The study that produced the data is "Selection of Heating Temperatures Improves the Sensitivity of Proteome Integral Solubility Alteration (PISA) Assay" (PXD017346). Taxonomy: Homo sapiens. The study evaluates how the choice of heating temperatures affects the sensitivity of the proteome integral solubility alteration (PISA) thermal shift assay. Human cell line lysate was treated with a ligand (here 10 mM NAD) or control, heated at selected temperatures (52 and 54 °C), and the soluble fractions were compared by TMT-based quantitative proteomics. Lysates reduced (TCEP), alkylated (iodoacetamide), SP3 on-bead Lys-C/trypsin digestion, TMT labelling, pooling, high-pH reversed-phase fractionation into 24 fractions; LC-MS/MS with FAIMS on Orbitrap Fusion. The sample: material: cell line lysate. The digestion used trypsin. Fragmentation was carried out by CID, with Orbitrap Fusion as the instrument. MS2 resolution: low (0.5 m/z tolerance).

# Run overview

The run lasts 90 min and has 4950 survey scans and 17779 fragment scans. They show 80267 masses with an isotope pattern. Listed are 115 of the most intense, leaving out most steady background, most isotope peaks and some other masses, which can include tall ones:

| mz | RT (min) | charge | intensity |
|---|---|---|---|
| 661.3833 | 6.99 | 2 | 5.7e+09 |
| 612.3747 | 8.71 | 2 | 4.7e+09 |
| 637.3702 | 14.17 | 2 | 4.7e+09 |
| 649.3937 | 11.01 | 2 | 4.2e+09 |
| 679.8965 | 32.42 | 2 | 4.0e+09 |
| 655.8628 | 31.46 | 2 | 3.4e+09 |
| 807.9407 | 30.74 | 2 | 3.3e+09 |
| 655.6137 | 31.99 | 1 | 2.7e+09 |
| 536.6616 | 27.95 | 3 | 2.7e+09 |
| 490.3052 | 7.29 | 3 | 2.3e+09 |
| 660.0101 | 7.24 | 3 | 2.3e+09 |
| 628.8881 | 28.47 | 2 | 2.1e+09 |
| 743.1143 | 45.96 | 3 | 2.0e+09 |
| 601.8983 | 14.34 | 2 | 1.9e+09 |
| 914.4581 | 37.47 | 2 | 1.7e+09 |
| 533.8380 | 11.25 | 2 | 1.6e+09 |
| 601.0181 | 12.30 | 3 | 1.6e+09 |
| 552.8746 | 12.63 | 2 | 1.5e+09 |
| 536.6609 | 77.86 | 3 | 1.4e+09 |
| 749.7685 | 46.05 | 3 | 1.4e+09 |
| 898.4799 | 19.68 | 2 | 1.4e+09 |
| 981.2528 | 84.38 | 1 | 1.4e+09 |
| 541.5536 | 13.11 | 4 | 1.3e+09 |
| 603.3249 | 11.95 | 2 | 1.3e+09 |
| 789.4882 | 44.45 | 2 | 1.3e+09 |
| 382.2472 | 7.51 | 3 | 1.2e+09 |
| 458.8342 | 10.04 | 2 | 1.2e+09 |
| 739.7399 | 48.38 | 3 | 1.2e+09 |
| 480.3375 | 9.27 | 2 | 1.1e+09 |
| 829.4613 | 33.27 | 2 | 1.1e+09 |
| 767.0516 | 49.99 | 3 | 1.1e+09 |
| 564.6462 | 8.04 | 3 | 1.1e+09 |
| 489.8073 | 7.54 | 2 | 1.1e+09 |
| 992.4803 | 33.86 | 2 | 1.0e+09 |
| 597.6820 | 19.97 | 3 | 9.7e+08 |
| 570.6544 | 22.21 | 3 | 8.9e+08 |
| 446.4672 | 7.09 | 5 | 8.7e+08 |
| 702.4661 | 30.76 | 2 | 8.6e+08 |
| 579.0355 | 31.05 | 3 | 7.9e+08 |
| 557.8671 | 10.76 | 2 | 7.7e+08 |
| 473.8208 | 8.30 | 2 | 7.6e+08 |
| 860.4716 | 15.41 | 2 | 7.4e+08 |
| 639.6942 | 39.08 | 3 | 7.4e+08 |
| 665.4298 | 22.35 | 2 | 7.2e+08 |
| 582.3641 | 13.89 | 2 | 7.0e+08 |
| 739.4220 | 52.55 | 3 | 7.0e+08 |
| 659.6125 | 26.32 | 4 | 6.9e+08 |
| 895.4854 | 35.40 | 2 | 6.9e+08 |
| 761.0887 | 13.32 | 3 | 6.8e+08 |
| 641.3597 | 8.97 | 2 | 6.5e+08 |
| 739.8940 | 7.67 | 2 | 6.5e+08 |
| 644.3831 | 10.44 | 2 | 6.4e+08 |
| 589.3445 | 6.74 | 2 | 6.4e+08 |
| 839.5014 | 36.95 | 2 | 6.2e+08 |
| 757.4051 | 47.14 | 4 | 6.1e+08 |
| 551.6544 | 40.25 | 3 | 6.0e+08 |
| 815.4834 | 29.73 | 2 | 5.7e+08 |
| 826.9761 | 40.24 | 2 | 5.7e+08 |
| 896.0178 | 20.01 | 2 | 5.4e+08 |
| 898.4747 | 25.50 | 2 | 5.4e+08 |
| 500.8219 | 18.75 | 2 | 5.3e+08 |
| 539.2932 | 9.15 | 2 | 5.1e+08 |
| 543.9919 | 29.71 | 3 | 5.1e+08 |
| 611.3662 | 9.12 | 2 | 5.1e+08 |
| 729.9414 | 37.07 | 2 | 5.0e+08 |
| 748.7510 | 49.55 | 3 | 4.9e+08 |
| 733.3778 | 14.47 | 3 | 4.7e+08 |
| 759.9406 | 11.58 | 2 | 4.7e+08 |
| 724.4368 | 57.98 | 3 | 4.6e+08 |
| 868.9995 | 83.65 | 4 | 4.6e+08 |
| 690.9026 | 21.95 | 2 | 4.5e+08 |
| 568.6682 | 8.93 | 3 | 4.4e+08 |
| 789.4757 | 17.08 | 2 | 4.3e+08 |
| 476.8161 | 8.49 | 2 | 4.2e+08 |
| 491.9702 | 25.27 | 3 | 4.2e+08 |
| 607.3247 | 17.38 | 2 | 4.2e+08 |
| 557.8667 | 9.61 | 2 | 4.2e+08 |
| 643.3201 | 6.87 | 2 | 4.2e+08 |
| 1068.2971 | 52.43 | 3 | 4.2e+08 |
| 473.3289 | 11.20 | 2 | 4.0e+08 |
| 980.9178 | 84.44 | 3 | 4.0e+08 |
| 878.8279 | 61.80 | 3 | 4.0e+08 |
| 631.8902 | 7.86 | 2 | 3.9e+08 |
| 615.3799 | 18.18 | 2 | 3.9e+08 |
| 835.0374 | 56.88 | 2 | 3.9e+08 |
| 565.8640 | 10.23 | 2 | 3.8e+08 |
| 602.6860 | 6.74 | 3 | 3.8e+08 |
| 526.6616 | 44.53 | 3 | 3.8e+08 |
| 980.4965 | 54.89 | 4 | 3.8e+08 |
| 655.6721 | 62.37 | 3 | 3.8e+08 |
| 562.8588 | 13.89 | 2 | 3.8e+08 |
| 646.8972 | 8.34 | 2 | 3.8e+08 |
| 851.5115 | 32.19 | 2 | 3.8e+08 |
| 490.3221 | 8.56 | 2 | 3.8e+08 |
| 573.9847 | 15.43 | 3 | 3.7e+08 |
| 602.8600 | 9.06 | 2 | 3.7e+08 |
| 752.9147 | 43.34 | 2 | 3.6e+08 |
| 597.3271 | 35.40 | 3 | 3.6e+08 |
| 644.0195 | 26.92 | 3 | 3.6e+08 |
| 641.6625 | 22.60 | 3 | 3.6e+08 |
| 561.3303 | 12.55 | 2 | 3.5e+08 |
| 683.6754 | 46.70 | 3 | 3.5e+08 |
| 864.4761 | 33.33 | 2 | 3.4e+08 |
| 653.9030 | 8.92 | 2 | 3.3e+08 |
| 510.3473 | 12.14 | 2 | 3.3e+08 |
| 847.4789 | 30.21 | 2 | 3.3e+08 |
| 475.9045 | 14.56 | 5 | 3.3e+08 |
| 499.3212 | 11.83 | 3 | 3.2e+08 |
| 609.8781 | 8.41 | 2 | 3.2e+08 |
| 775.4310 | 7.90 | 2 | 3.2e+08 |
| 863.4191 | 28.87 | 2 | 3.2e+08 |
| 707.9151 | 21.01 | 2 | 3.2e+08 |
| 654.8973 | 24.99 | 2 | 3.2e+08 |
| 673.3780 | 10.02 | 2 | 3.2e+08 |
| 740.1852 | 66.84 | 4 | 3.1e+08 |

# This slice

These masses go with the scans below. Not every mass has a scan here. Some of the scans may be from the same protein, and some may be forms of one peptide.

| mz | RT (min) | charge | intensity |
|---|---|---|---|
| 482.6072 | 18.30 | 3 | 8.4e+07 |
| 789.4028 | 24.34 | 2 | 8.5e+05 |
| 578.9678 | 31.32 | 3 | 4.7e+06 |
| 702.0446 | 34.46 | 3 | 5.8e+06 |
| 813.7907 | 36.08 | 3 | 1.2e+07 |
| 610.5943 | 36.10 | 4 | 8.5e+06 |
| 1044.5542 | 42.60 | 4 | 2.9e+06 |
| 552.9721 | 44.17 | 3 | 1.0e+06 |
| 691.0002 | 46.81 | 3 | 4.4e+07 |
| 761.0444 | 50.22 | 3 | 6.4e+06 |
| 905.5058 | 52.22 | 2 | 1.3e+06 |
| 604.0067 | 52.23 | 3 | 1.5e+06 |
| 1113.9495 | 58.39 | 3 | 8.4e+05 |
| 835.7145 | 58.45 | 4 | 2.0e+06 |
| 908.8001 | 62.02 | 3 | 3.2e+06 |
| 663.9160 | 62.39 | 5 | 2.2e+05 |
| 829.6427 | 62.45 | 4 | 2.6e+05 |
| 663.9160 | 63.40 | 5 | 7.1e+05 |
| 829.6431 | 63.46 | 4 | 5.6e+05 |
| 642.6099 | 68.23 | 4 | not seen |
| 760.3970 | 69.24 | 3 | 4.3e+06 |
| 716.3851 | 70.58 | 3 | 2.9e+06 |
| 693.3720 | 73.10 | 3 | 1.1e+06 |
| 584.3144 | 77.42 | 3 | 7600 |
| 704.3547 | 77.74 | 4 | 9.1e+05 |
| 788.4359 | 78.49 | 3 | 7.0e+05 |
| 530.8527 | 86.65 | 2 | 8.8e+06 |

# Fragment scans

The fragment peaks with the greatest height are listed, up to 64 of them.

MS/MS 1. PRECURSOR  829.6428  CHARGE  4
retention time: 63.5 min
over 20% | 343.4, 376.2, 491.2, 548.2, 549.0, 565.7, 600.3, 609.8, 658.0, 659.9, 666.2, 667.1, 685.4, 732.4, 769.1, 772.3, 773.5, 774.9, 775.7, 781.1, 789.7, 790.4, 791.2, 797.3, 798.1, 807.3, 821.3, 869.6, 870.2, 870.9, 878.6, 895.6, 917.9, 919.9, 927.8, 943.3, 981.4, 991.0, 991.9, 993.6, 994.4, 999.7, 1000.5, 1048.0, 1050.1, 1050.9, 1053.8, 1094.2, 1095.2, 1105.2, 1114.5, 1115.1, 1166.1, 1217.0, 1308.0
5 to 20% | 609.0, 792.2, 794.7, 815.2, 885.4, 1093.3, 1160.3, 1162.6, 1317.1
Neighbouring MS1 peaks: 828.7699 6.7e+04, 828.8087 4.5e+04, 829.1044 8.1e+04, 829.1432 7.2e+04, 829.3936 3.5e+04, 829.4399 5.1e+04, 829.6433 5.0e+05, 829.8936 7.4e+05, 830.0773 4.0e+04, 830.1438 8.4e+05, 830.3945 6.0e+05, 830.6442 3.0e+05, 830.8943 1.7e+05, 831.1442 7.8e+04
First choice: (tmt)-IYQLMDHSNMDC(cam)FIC(cam)C(cam)ILSHGDK(tmt)
Certainty: 99%
Labelled peaks: {"b13++": 943.3, "y13++": 927.8, "y5": 772.3, "y3": 548.2, "y1": 376.2, "y15++": 1050.1, "b12++": 869.6, "y4": 685.4, "b11++ or y11++": 789.7, "y12++": 870.2, "y3 isotope": 549.0, "b7++": 565.7, "y9++": 659.9, "b14++": 999.7, "y22+++": 991.9, "b5": 878.6, "y4++ or b1": 343.4, "y2": 491.2, "b9++": 666.2, "y6": 885.4, "y16++": 1093.3}

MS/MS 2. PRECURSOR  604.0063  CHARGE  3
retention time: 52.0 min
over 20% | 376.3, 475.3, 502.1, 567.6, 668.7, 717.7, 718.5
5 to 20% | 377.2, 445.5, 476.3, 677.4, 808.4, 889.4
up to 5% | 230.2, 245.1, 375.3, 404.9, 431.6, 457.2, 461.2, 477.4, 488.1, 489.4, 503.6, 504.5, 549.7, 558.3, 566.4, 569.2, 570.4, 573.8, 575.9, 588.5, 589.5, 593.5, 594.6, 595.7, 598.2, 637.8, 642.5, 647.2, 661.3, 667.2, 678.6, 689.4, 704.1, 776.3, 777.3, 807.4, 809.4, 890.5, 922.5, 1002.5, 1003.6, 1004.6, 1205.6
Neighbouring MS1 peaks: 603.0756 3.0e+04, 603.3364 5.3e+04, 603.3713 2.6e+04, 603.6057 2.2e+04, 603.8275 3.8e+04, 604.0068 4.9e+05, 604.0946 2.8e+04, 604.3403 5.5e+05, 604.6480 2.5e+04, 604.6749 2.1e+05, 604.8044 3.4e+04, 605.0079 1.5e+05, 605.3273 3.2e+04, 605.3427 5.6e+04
First choice: (tmt)-MATENIIMAMVK(tmt)
Certainty: 99%
Labelled peaks: {"b10++": 668.7, "b8++": 567.6, "y1": 376.3, "b7++": 502.1, "y2": 475.3, "b11++": 717.7, "y2 isotope": 476.3, "y1 isotope": 377.2, "y4": 677.4, "b6++": 445.5, "b6": 889.4, "y5": 808.4, "b6 isotope": 890.5, "b7": 1002.5, "y5++": 404.9, "y2-H2O": 457.2, "b7 isotope": 1003.6, "y3-H2O": 588.5, "y5 isotope": 809.4, "y4 isotope": 678.6}

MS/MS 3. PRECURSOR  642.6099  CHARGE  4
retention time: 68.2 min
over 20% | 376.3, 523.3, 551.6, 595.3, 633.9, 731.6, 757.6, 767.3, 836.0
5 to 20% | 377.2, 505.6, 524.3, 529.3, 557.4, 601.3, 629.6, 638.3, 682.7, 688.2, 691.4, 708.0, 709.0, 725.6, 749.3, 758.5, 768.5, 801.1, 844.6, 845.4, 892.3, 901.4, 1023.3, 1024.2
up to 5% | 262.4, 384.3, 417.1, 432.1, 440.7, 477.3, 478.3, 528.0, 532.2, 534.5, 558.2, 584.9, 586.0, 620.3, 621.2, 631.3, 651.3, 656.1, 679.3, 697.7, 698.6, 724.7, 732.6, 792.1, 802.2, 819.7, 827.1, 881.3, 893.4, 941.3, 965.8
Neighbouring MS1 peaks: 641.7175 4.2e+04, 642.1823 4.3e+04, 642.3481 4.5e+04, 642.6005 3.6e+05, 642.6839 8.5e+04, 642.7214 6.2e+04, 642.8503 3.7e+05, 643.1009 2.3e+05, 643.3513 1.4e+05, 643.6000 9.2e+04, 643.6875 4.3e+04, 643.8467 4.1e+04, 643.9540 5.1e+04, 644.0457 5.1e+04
First choice: (tmt)-DVLSYHIPFLVSSIEDFK(tmt)
Certainty: 99%
Labelled peaks: {"b11++": 757.6, "y4": 767.3, "y1": 376.3, "y9++": 633.9, "y2": 523.3, "b14++": 901.4, "b13++": 844.6, "b3": 557.4, "y4 isotope": 768.5, "b16++": 1023.3, "b12++": 801.1, "y2 isotope": 524.3, "y3": 638.3, "y1 isotope": 377.2, "y3-H2O": 620.3}

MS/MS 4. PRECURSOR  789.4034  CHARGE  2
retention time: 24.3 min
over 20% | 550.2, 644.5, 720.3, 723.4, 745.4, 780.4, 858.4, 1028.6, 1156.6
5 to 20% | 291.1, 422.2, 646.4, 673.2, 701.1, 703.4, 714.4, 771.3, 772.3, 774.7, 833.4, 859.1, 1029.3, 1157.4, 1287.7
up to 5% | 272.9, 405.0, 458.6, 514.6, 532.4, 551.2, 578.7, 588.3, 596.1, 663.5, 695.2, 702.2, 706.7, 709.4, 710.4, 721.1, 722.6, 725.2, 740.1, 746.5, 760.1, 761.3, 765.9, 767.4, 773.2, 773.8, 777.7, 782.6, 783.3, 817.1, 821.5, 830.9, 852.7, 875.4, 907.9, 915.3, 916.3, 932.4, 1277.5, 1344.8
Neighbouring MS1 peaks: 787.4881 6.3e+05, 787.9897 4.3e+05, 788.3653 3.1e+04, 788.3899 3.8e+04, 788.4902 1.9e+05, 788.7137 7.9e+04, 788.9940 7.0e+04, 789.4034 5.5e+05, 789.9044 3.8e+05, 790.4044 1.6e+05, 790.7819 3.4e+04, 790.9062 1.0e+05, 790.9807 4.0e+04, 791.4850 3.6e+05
First choice: (tmt)-AGQC(cam)VIGLQMGTN
Certainty: 99%
Labelled peaks: {"p-H2O++": 780.4, "b8": 1028.6, "b6": 858.4, "b9": 1156.6, "y7": 720.3, "y5": 550.2, "b5": 745.4, "b10": 1287.7, "y8": 833.4, "y4": 422.2, "y3": 291.1, "y7-NH3": 703.4, "b9 isotope": 1157.4, "y5 isotope": 551.2, "b5 isotope": 746.5, "y9": 932.4, "y12": 1277.5, "b11": 1344.8}

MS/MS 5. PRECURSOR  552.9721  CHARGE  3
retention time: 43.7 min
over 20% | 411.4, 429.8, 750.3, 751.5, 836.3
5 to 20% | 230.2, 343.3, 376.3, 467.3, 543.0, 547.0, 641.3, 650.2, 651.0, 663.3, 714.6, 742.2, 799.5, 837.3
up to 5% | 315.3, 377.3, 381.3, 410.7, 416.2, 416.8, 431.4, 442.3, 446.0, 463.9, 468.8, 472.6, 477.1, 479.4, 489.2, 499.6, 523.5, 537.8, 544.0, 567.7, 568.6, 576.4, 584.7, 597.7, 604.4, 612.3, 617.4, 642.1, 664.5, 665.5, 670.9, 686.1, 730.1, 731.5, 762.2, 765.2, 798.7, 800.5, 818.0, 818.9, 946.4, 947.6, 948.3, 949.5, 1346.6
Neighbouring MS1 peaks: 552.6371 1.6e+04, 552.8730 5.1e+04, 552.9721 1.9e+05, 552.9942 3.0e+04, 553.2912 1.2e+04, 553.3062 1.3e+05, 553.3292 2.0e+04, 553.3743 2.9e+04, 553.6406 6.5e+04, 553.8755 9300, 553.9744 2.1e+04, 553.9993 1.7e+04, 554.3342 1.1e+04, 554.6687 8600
First choice: (tmt)-SFSLGDIYFK(tmt) plus a sodium ion in place of a proton (+21.982 Da), site not determined
Certainty: 40%
Labelled peaks: {"b6++": 429.8, "y4": 799.5, "p-H2O+++": 547.0, "y1": 376.3, "b9++": 641.3, "y9++": 670.9, "y4 isotope": 800.5, "y5++": 468.8, "y1 isotope": 377.3, "b8++": 567.7}

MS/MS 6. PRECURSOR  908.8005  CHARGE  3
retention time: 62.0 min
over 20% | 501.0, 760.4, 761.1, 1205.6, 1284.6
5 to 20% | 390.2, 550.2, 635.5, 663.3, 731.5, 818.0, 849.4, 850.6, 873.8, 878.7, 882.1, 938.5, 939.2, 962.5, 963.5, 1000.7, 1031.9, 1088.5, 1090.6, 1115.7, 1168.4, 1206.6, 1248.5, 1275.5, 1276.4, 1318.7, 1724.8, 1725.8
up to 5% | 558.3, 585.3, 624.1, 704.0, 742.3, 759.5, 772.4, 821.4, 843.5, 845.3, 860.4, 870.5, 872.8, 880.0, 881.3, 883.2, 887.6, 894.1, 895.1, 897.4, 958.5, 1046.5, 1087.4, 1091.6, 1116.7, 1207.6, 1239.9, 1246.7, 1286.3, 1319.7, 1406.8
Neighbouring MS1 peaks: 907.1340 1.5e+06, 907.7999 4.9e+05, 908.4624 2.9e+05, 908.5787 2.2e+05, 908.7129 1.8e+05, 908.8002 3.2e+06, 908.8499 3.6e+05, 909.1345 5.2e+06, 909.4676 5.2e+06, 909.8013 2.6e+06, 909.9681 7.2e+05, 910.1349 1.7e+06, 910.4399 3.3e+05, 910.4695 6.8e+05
First choice: (tmt)-C(cam)C(cam)LWIQDLC(cam)MDLQNLK(tmt)R
Certainty: 99%
Labelled peaks: {"y6++": 501.0, "y10++": 760.4, "b7": 1205.6, "y16++": 1168.4, "y14++ or b14-H2O++": 1031.9, "b4": 849.4, "b5": 962.5, "b7 isotope": 1206.6, "b16++": 1275.5, "b3": 663.3, "b11": 1724.8, "y12++": 882.1, "b11 isotope": 1725.8, "b2": 550.2, "y6": 1000.7, "b8": 1318.7, "y11++": 818.0, "b4 isotope": 850.6, "b5 isotope": 963.5, "b6": 1090.6, "y13++": 938.5, "b1": 390.2, "y7": 1115.7, "y9++": 704.0, "b8 isotope": 1319.7, "y9": 1406.8, "y4": 759.5, "y7 isotope": 1116.7, "a4": 821.4, "y8": 1246.7, "b6 isotope": 1091.6, "y5-NH3": 870.5, "y8++": 624.1, "y7++": 558.3, "y5": 887.6}

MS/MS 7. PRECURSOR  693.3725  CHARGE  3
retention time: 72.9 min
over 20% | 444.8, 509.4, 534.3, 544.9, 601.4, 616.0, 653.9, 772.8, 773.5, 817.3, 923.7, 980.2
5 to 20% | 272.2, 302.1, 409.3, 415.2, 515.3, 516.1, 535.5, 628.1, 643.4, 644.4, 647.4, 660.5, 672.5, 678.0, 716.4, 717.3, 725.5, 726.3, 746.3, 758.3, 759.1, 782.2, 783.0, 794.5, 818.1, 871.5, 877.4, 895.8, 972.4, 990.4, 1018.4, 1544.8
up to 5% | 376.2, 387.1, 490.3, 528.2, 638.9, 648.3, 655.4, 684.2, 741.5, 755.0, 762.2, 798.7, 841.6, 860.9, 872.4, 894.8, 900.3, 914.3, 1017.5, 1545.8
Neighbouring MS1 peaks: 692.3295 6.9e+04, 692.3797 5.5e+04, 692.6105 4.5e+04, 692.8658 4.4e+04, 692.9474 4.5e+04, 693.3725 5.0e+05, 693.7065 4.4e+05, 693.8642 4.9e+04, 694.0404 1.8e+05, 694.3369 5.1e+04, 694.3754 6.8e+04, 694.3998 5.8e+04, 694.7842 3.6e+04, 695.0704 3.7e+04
First choice: (tmt)-QFLQAAEAIDDIPFGIT
Certainty: 99%
Labelled peaks: {"b16++": 980.2, "b9++": 601.4, "b12++": 772.8, "b8++": 544.9, "y5": 534.3, "b15++": 923.7, "b6++": 444.8, "b7++": 509.4, "b11++": 716.4, "b12": 1544.8, "y8": 877.4, "b4": 746.3, "b6-NH3": 871.5, "y6": 647.4, "y9": 990.4, "y3-H2O": 272.2, "y7": 762.2, "b6-NH3 isotope": 872.4, "b12 isotope": 1545.8, "b7": 1017.5}

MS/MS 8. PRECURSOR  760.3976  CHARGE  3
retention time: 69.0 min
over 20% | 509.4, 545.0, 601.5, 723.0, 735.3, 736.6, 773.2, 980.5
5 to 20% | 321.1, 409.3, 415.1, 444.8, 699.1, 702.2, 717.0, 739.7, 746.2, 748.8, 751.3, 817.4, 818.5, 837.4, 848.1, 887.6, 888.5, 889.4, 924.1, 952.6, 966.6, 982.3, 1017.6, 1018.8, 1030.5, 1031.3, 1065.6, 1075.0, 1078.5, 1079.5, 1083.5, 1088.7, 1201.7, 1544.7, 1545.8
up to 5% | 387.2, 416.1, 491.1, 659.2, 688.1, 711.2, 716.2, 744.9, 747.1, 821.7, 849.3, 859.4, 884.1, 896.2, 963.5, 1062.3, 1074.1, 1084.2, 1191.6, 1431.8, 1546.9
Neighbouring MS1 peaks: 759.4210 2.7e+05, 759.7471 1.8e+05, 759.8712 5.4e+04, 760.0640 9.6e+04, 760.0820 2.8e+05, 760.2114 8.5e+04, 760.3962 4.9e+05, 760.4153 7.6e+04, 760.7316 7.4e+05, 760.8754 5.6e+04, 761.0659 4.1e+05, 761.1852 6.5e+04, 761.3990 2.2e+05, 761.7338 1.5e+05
Against scan 7, the neutral mass is about 201.08 Da heavier. The peaks in common include scan 7's b6++, b7, b7++, b8++, b9++, b12, b12++ and b16++. Shifted by that mass: scan 7's y5 to 735.3 (y7 here), y7 to 963.5 (y9 here), y8 to 1078.5 (y10 here), y9 to 1191.6 (y11 here).
First choice: (tmt)-QFLQAAEAIDDIPFGITSN
Certainty: 99%
Labelled peaks: {"b16++": 980.5, "y7": 735.3, "b9++": 601.5, "b8++": 545.0, "b12++": 773.2, "b7++": 509.4, "b12": 1544.7, "b12 isotope": 1545.8, "b7": 1017.6, "y3": 321.1, "y10": 1078.5, "b8": 1088.7, "b5++": 409.3, "b6++": 444.8, "y10 isotope": 1079.5, "b9": 1201.7, "b17++": 1030.5, "b6": 888.5, "b5": 817.4, "y9": 963.5, "y11": 1191.6, "b18++": 1074.1, "y5": 491.1, "b11": 1431.8}

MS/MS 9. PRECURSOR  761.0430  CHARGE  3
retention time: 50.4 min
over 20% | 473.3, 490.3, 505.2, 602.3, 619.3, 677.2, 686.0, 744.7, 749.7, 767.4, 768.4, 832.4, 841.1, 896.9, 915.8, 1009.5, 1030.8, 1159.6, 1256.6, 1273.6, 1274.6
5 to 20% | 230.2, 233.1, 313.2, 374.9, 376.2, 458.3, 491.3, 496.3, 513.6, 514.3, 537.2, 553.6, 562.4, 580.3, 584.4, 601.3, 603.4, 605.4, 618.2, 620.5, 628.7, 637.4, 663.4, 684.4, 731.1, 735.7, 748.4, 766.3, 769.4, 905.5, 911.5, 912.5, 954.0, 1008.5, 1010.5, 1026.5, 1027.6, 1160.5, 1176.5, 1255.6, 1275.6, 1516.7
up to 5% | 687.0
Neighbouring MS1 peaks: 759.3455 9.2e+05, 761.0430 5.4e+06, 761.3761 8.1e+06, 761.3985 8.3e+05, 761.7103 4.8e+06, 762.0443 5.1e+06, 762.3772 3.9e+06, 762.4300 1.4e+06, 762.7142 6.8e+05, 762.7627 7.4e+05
First choice: unidentified

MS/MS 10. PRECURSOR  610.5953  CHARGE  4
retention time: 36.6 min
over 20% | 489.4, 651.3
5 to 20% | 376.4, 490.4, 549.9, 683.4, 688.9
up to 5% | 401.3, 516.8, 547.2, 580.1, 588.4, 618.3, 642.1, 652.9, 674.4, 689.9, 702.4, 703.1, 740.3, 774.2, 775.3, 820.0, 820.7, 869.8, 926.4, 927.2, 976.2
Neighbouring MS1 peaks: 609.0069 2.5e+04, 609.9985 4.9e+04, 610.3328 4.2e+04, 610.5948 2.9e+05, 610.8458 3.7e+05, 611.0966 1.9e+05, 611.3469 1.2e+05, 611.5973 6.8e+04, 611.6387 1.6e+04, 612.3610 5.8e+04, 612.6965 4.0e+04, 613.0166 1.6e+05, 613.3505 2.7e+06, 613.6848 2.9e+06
First choice: (tmt)-IFHPNVGANGEIC(cam)VNVLK(tmt)
Certainty: 90%
Labelled peaks: {"y2": 489.4, "y1": 376.4, "b11++": 683.4, "b13++": 820.0, "y4": 702.4, "b11-H2O++": 674.4}

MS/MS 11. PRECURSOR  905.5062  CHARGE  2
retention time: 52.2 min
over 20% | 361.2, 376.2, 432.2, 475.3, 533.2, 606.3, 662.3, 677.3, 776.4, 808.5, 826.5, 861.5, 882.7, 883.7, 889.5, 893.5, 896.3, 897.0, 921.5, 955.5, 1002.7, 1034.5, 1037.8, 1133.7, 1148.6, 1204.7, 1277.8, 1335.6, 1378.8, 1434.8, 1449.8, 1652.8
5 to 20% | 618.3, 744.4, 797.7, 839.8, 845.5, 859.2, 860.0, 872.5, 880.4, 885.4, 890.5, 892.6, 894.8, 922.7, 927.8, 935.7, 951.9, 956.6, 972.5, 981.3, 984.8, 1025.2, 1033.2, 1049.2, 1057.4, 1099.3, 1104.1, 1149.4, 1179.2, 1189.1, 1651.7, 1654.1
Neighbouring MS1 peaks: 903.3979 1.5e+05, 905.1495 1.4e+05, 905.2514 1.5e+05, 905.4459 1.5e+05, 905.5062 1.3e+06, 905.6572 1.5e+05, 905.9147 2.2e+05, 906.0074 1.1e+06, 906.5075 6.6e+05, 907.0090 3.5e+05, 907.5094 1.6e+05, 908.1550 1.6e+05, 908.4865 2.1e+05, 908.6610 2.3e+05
The same neutral mass as scan 2, at another charge and at about the same time. The peaks in common include scan 2's b6, b7, y1, y2, y4 and y5.
First choice: (tmt)-MATENIIMAMVK(tmt)
Certainty: 99%
Labelled peaks: {"b6": 889.5, "y5": 808.5, "b7": 1002.7, "y6": 921.5, "b5": 776.4, "y1": 376.2, "b9": 1204.7, "y8": 1148.6, "y4": 677.3, "y3": 606.3, "b8": 1133.7, "p-H2O++": 896.3, "b4": 662.3, "y2": 475.3, "y10": 1378.8, "b11": 1434.8, "b10": 1335.6, "y7": 1034.5, "y11": 1449.8, "y9": 1277.8, "b2": 432.2, "b1": 361.2, "b3": 533.2, "b6 isotope": 890.5, "y8 isotope": 1149.4, "b6-NH3": 872.5}

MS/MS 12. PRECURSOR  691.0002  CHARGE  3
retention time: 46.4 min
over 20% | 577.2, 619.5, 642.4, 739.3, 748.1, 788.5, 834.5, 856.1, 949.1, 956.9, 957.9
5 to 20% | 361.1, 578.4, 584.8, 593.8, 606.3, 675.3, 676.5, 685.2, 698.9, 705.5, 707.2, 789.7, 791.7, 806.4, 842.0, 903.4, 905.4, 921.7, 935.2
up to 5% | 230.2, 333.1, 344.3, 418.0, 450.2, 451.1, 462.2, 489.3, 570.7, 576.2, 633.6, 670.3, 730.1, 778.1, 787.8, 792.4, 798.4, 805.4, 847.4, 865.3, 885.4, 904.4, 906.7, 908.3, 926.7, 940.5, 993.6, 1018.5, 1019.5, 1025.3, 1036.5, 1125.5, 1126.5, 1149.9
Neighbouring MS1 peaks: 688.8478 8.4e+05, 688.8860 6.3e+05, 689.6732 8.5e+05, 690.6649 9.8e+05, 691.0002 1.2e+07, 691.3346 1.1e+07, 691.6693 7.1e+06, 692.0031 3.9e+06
First choice: unknown

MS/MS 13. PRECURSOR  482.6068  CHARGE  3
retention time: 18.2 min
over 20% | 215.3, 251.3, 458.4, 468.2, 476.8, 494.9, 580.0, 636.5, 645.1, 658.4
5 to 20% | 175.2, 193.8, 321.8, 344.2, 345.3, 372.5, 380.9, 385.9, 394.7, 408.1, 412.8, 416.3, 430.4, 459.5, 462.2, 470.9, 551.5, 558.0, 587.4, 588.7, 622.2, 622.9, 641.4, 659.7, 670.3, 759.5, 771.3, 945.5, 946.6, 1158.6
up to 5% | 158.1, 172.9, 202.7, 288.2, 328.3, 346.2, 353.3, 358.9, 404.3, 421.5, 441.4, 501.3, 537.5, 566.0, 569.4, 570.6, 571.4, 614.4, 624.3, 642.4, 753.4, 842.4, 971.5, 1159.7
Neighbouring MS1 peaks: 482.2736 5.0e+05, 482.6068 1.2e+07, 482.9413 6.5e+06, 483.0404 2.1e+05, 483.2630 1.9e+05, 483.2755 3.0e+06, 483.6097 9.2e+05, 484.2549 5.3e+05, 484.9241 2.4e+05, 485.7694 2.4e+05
First choice: (tmt)-RDWTAELGIR
Certainty: 99%
Labelled peaks: {"b8++": 580.0, "y4": 458.4, "b6++": 494.9, "b2++": 251.3, "b9++": 636.5, "p-H2O+++": 476.8, "y6": 658.4, "y5": 587.4, "y3": 345.3, "y1": 175.2, "y8": 945.5, "b7++": 551.5, "b5++": 430.4, "b4++": 394.7, "y8 isotope": 946.6, "b1++": 193.8, "y4 isotope": 459.5, "b8": 1158.6, "b3-NH3": 670.3, "y7": 759.5, "y6-NH3": 641.4, "b3++": 344.2, "y1-NH3": 158.1, "y5-H2O": 569.4, "b8 isotope": 1159.7, "b2": 501.3, "y4-NH3": 441.4, "b6-NH3": 971.5, "y3-NH3": 328.3, "y2": 288.2}

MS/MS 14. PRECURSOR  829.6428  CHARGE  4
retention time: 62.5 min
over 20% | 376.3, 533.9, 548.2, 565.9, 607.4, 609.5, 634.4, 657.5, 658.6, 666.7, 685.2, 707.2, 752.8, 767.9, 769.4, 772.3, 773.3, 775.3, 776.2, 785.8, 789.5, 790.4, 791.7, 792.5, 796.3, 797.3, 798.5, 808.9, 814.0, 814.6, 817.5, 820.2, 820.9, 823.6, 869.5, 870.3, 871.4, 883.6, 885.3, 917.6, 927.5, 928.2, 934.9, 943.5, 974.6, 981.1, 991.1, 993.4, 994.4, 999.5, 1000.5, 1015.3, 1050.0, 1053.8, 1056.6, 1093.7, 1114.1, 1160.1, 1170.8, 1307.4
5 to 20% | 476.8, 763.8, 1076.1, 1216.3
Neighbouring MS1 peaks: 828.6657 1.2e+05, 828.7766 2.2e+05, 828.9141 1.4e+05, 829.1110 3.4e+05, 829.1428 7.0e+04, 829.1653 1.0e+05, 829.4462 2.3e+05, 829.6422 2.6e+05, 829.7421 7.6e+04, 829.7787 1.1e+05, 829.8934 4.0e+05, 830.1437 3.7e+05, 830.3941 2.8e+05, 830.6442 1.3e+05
Same precursor as scan 1. The peaks in common include scan 1's y3, y4, y5, y6, y12++, y13++, y15++ and y16++.
First choice: (tmt)-IYQLMDHSNMDC(cam)FIC(cam)C(cam)ILSHGDK(tmt)
Certainty: 99%
Labelled peaks: {"y16++": 1093.7, "b6 or y14++": 993.4, "b11++": 789.5, "y17+++": 775.3, "y1": 376.3, "b8++": 609.5, "y5": 772.3, "y3": 548.2, "y15++": 1050.0, "y4": 685.2, "y12++": 870.3, "b14++": 999.5, "b3": 634.4, "b12++": 869.5, "y6": 885.3, "b7++": 565.9, "y5 isotope": 773.3, "y13++": 927.5, "b17++": 1216.3}

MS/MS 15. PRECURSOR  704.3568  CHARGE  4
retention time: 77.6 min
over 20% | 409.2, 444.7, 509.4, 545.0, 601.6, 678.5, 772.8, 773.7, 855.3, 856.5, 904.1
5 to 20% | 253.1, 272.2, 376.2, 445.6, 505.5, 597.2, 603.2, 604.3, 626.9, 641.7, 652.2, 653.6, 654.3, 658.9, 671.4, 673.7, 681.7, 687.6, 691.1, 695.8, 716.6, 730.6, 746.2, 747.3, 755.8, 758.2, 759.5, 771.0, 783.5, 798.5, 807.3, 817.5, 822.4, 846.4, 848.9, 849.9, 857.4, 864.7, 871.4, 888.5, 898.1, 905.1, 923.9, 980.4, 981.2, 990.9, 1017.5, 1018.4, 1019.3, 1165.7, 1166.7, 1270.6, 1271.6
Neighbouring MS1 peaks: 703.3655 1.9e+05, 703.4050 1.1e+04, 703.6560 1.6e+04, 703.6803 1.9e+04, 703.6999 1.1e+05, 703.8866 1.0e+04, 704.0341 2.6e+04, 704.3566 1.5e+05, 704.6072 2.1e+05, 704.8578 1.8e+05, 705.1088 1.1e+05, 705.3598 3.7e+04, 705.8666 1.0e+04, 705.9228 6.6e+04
Relative to scan 8, this peptide measures about 535.23 Da heavier. Recurring here: scan 8's b5, b6, b7, b7++, b8++, b9++, b12++ and b16++. Moved by the same mass: scan 8's y7 to 1270.6 (y12 here).
First choice: (tmt)-QFLQAAEAIDDIPFGITSNSDVFS
Certainty: 90%
Labelled peaks: {"b8++": 545.0, "b9++": 601.6, "b7++": 509.4, "b12++": 772.8, "b20-H2O++": 1165.7, "b16++": 980.4, "b15++": 923.9, "y12": 1270.6, "b2": 505.5, "b7": 1017.5, "b6": 888.5, "b4": 746.2, "y2": 253.1, "b5": 817.5, "y12-H2O++": 626.9}

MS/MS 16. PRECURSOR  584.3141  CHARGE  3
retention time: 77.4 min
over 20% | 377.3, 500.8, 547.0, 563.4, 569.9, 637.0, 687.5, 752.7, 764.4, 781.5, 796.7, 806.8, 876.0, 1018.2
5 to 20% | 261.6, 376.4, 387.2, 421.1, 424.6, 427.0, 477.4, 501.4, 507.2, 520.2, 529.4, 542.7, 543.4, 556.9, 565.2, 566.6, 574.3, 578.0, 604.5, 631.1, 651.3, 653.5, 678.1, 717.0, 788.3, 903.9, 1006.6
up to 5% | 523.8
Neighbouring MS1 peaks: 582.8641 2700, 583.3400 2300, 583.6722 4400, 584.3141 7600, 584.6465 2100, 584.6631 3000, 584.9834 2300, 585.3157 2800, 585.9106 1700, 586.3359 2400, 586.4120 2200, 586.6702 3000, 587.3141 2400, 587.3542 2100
First choice: not identified

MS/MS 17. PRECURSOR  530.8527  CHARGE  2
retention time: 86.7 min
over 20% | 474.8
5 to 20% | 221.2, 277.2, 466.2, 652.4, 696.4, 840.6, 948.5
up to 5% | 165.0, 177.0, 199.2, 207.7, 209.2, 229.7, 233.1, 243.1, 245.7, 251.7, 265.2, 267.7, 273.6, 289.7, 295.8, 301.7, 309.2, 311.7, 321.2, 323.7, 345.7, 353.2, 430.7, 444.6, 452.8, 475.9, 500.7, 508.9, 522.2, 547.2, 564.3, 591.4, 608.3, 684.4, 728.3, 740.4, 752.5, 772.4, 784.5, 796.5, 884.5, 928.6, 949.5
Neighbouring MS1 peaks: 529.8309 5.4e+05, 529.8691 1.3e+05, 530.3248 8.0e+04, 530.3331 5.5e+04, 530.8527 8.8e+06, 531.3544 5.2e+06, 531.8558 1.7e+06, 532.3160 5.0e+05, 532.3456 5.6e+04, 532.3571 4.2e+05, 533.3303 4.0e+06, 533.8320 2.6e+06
First choice: no confident match

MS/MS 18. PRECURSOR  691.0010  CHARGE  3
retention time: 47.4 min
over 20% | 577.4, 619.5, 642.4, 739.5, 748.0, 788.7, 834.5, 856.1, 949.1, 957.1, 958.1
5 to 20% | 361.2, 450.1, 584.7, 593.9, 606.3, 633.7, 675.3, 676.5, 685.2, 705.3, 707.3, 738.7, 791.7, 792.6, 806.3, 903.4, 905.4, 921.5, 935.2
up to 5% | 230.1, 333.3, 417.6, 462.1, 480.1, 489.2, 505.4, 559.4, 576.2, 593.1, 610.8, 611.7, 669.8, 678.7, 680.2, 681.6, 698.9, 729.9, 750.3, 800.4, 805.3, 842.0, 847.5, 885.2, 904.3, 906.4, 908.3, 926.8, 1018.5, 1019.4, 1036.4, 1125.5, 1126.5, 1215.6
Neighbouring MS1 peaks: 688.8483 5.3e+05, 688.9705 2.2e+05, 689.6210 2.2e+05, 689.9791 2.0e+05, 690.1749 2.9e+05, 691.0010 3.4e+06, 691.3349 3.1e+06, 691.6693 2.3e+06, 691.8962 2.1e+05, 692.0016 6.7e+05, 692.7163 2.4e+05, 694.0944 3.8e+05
First choice: not identified

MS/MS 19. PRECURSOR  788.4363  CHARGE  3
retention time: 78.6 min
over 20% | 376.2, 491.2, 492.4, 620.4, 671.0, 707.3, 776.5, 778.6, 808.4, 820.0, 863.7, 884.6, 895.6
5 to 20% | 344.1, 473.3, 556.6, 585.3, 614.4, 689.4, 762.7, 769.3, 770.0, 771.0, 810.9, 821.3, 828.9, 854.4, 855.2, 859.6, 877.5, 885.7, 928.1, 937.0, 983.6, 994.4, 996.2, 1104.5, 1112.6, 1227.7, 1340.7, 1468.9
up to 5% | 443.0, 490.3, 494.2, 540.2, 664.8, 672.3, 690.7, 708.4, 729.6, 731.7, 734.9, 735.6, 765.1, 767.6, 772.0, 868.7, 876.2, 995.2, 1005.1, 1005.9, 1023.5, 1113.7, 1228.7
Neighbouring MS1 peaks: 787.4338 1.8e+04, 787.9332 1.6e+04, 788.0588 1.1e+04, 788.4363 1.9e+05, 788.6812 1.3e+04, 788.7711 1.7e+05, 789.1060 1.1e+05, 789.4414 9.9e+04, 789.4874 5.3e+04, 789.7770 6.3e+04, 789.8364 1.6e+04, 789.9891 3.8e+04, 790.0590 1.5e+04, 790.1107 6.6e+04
First choice: (tmt)-TVLDLIVEDLQSTSEDK(tmt)
Certainty: 99%
Labelled peaks: {"b10++": 671.0, "b13-H2O++": 820.0, "b14-H2O++": 863.7, "y2": 491.2, "y4": 707.3, "b6": 884.6, "b12++": 778.6, "y6": 895.6, "y1": 376.2, "y3": 620.4, "y5": 808.4, "b9++": 614.4, "b15-H2O++": 928.1, "b8": 1112.6, "b9": 1227.7, "b13++": 828.9, "b7": 983.6, "b15++": 937.0, "y4-H2O": 689.4, "b16++": 994.4, "y6-H2O": 877.5, "b8++": 556.6, "b6 isotope": 885.7, "b11": 1468.9, "b10": 1340.7, "y2-H2O": 473.3, "y4 isotope": 708.4, "b11++": 734.9, "y7": 1023.5, "y10++": 690.7, "b9 isotope": 1228.7, "b8 isotope": 1113.7}

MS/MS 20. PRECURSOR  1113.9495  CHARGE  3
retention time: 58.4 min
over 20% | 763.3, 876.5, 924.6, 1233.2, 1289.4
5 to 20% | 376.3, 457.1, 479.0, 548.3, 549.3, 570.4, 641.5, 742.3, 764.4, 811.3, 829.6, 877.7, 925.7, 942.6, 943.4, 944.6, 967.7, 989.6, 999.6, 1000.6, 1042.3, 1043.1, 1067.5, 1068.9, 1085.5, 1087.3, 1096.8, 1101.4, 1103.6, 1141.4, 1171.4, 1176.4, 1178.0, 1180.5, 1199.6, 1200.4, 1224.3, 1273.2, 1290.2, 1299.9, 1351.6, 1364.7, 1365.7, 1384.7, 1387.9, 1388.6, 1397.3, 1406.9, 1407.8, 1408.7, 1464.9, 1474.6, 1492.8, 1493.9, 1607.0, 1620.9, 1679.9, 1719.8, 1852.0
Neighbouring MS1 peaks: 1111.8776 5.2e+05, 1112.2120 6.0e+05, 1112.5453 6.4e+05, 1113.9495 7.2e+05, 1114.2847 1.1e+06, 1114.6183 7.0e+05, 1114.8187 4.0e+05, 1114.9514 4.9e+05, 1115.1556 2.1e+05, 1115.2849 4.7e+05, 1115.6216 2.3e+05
First choice: (tmt)-VQLATSIGNPPVSLLQQC(cam)TNILSQGDK(tmt)
Certainty: 99%
Labelled peaks: {"y5": 763.3, "y6": 876.5, "b22++": 1289.4, "b16++ or b7-H2O": 924.6, "y3": 548.3, "y19++": 1171.4, "y15++": 967.7, "b12": 1406.9, "b7": 942.6, "y1": 376.3, "y20++": 1199.6, "b6": 829.6, "y10": 1364.7, "y12": 1620.9, "b8": 999.6, "b3": 570.4, "y5 isotope": 764.4, "y11": 1492.8, "b4": 641.5, "y7": 989.6, "b18++": 1068.9, "y22++": 1299.9, "y8": 1103.6, "b20++": 1176.4, "b9-NH3": 1096.8, "y10 isotope": 1365.7, "b24-H2O++": 1387.9, "b12 isotope": 1407.8, "y6 isotope": 877.7, "b8 isotope": 1000.6, "b14": 1607.0}

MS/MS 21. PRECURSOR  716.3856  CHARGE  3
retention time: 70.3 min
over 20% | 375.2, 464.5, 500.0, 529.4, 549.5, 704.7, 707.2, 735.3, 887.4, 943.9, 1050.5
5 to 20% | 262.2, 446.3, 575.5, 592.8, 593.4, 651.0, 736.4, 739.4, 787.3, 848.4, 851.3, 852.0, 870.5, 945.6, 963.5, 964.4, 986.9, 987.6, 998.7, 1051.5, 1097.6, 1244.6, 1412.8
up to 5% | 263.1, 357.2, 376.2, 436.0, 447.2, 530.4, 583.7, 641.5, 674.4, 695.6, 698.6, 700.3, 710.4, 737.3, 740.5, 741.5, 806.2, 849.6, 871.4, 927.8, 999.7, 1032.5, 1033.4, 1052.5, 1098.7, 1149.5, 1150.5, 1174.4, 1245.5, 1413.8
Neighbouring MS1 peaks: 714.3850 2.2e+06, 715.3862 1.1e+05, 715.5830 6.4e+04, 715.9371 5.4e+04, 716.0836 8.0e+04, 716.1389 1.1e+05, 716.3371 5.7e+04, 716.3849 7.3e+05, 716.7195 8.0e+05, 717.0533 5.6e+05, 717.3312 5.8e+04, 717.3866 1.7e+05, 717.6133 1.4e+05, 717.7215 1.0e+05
First choice: (tmt)-VTVPLMGAVSDLC(cam)EALSR
Certainty: 99%
Labelled peaks: {"b16++": 943.9, "b15++": 887.4, "b9++": 549.5, "b8++": 500.0, "b7++": 464.5, "y9": 1050.5, "b12++": 707.2, "y13++": 704.7, "b3": 529.4, "y6": 735.3, "y3": 375.2, "y2": 262.2, "y8": 963.5, "y9 isotope": 1051.5, "b10++": 592.8, "y10++": 575.5, "y4": 446.3, "b13++": 787.3, "b5": 739.4, "b17++": 986.9, "b8": 998.7, "b9": 1097.6, "y8 isotope": 964.4, "y7": 848.4, "b6": 870.5, "b12": 1412.8, "y6 isotope": 736.4, "b9 isotope": 1098.7, "y9-H2O": 1032.5, "b8 isotope": 999.7, "b5 isotope": 740.5, "y3 isotope": 376.2, "b12 isotope": 1413.8, "y10": 1149.5, "b3 isotope": 530.4, "b6 isotope": 871.4, "y10 isotope": 1150.5, "y4 isotope": 447.2, "b11-H2O++": 641.5, "y3-H2O": 357.2}

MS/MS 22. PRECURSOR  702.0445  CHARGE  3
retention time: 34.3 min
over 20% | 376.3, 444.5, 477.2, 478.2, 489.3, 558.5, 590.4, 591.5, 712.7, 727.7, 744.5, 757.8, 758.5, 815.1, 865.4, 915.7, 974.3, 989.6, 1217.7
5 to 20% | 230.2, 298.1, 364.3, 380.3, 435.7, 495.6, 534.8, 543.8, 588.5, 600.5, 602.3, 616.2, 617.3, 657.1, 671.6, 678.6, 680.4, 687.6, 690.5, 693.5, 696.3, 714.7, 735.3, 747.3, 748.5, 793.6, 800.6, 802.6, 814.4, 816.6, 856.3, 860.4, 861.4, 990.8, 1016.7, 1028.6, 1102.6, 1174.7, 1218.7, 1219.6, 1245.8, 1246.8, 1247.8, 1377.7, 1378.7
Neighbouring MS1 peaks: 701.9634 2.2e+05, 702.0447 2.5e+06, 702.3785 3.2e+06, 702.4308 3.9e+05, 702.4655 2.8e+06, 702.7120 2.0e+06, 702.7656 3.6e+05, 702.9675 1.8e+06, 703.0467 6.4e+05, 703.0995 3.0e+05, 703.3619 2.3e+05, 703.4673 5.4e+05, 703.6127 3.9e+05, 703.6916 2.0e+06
First choice: (tmt)-IGTDMLELDC(cam)HITK(tmt)
Certainty: 99%
Labelled peaks: {"y2": 477.2, "y3": 590.4, "y10++": 744.5, "b11++": 757.8, "y5++": 444.5, "b9": 1217.7, "y1": 376.3, "b7": 989.6, "y7++": 558.5, "y3 isotope": 591.5, "b13++": 865.4, "y2 isotope": 478.2, "p-H2O+++": 696.3, "y11++": 802.6, "b9 isotope": 1218.7, "b9-H2O++": 600.5, "b12++": 814.4, "b4": 616.2, "b10 isotope": 1378.7, "b5": 747.3, "b10": 1377.7, "b10-H2O++": 680.4, "y11-H2O++": 793.6, "y4++": 364.3, "b6": 860.4, "b4 isotope": 617.3, "b5 isotope": 748.5, "b8": 1102.6, "b7++": 495.6}

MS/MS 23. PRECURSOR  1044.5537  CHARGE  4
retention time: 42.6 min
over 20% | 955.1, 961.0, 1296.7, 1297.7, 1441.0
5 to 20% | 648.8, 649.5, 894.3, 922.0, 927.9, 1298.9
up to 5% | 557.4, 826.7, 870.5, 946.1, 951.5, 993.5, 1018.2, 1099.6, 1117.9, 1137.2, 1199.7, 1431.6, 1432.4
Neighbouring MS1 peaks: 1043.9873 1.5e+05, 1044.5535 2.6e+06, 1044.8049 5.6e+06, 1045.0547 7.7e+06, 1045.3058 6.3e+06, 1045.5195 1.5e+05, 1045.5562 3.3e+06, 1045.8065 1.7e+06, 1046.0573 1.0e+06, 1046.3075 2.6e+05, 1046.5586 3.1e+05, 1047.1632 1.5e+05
First choice: (tmt)-APVEC(cam)PSLGPVPHRPPFEPGSAVATVPPYLGPDTPALR
Certainty: 60%
Labelled peaks: {"y12": 1296.7, "y12 isotope": 1297.7, "b25+++": 927.9, "y12++": 648.8, "b23+++": 870.5, "b26-H2O++": 1431.6, "y8": 826.7, "y11": 1199.7, "y5": 557.4}

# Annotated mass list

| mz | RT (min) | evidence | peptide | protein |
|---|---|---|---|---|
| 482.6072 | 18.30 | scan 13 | (tmt)-RDWTAELGIR | UBE2S |
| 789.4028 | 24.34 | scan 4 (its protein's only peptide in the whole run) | (tmt)-AGQC(cam)VIGLQMGTN | CNN2 (rests on one peptide) |
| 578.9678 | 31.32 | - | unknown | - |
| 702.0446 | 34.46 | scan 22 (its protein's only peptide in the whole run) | (tmt)-IGTDMLELDC(cam)HITK(tmt) | GDPD1 (rests on one peptide) |
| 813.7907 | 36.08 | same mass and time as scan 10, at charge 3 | (tmt)-IFHPNVGANGEIC(cam)VNVLK(tmt) | UBE2S |
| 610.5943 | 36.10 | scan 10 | (tmt)-IFHPNVGANGEIC(cam)VNVLK(tmt) | UBE2S |
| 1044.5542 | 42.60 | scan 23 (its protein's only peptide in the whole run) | (tmt)-APVEC(cam)PSLGPVPHRPPFEPGSAVATVPPYLGPDTPALR (uncertain) | ATN1, if the peptide is right (rests on one peptide) |
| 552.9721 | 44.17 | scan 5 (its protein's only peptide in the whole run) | (tmt)-SFSLGDIYFK(tmt) + a sodium ion in place of a proton (+21.982 Da) (site open) (only a guess) | IGF2R, if the peptide is right (rests on one peptide) |
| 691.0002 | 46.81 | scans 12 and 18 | unknown | - |
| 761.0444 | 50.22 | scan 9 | unknown | - |
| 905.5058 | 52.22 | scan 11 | (tmt)-MATENIIMAMVK(tmt) | ADSL |
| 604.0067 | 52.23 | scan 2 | (tmt)-MATENIIMAMVK(tmt) | ADSL |
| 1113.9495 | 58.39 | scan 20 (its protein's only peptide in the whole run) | (tmt)-VQLATSIGNPPVSLLQQC(cam)TNILSQGDK(tmt) | USO1 (rests on one peptide) |
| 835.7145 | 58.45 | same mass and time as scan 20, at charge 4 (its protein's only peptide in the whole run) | (tmt)-VQLATSIGNPPVSLLQQC(cam)TNILSQGDK(tmt) | USO1 (rests on one peptide) |
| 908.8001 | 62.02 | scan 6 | (tmt)-C(cam)C(cam)LWIQDLC(cam)MDLQNLK(tmt)R | ADSL |
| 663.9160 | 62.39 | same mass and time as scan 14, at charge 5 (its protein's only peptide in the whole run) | (tmt)-IYQLMDHSNMDC(cam)FIC(cam)C(cam)ILSHGDK(tmt) | CASP8 (rests on one peptide) |
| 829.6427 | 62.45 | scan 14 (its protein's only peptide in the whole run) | (tmt)-IYQLMDHSNMDC(cam)FIC(cam)C(cam)ILSHGDK(tmt) | CASP8 (rests on one peptide) |
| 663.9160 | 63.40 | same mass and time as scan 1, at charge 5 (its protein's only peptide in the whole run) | (tmt)-IYQLMDHSNMDC(cam)FIC(cam)C(cam)ILSHGDK(tmt) | CASP8 (rests on one peptide) |
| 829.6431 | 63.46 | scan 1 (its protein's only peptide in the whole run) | (tmt)-IYQLMDHSNMDC(cam)FIC(cam)C(cam)ILSHGDK(tmt) | CASP8 (rests on one peptide) |
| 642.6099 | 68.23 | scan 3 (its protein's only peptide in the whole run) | (tmt)-DVLSYHIPFLVSSIEDFK(tmt) | NCKAP1 (rests on one peptide) |
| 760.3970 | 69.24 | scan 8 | (tmt)-QFLQAAEAIDDIPFGITSN | P4HB |
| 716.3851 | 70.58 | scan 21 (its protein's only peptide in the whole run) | (tmt)-VTVPLMGAVSDLC(cam)EALSR | USP4 (rests on one peptide) |
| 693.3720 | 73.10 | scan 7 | (tmt)-QFLQAAEAIDDIPFGIT | P4HB |
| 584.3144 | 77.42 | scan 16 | unknown | - |
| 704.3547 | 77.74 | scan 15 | (tmt)-QFLQAAEAIDDIPFGITSNSDVFS | P4HB |
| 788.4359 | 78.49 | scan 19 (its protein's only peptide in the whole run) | (tmt)-TVLDLIVEDLQSTSEDK(tmt) | VIRMA (rests on one peptide) |
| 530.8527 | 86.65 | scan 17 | unknown | - |

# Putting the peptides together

- Scans 2, 6 and 11: 2 peptides of Adenylosuccinate lyase (ADSL, P30566). These scans cover residues 172-188 and 380-391 of its 484 residues.
- Scans 7, 8 and 15: 3 peptides of Protein disulfide-isomerase (P4HB, P07237). These scans cover residues 171-194 of its 508 residues.
- Scans 10 and 13: 2 peptides of Ubiquitin-conjugating enzyme E2 S (UBE2S, Q16763). These scans cover residues 83-110 of its 222 residues.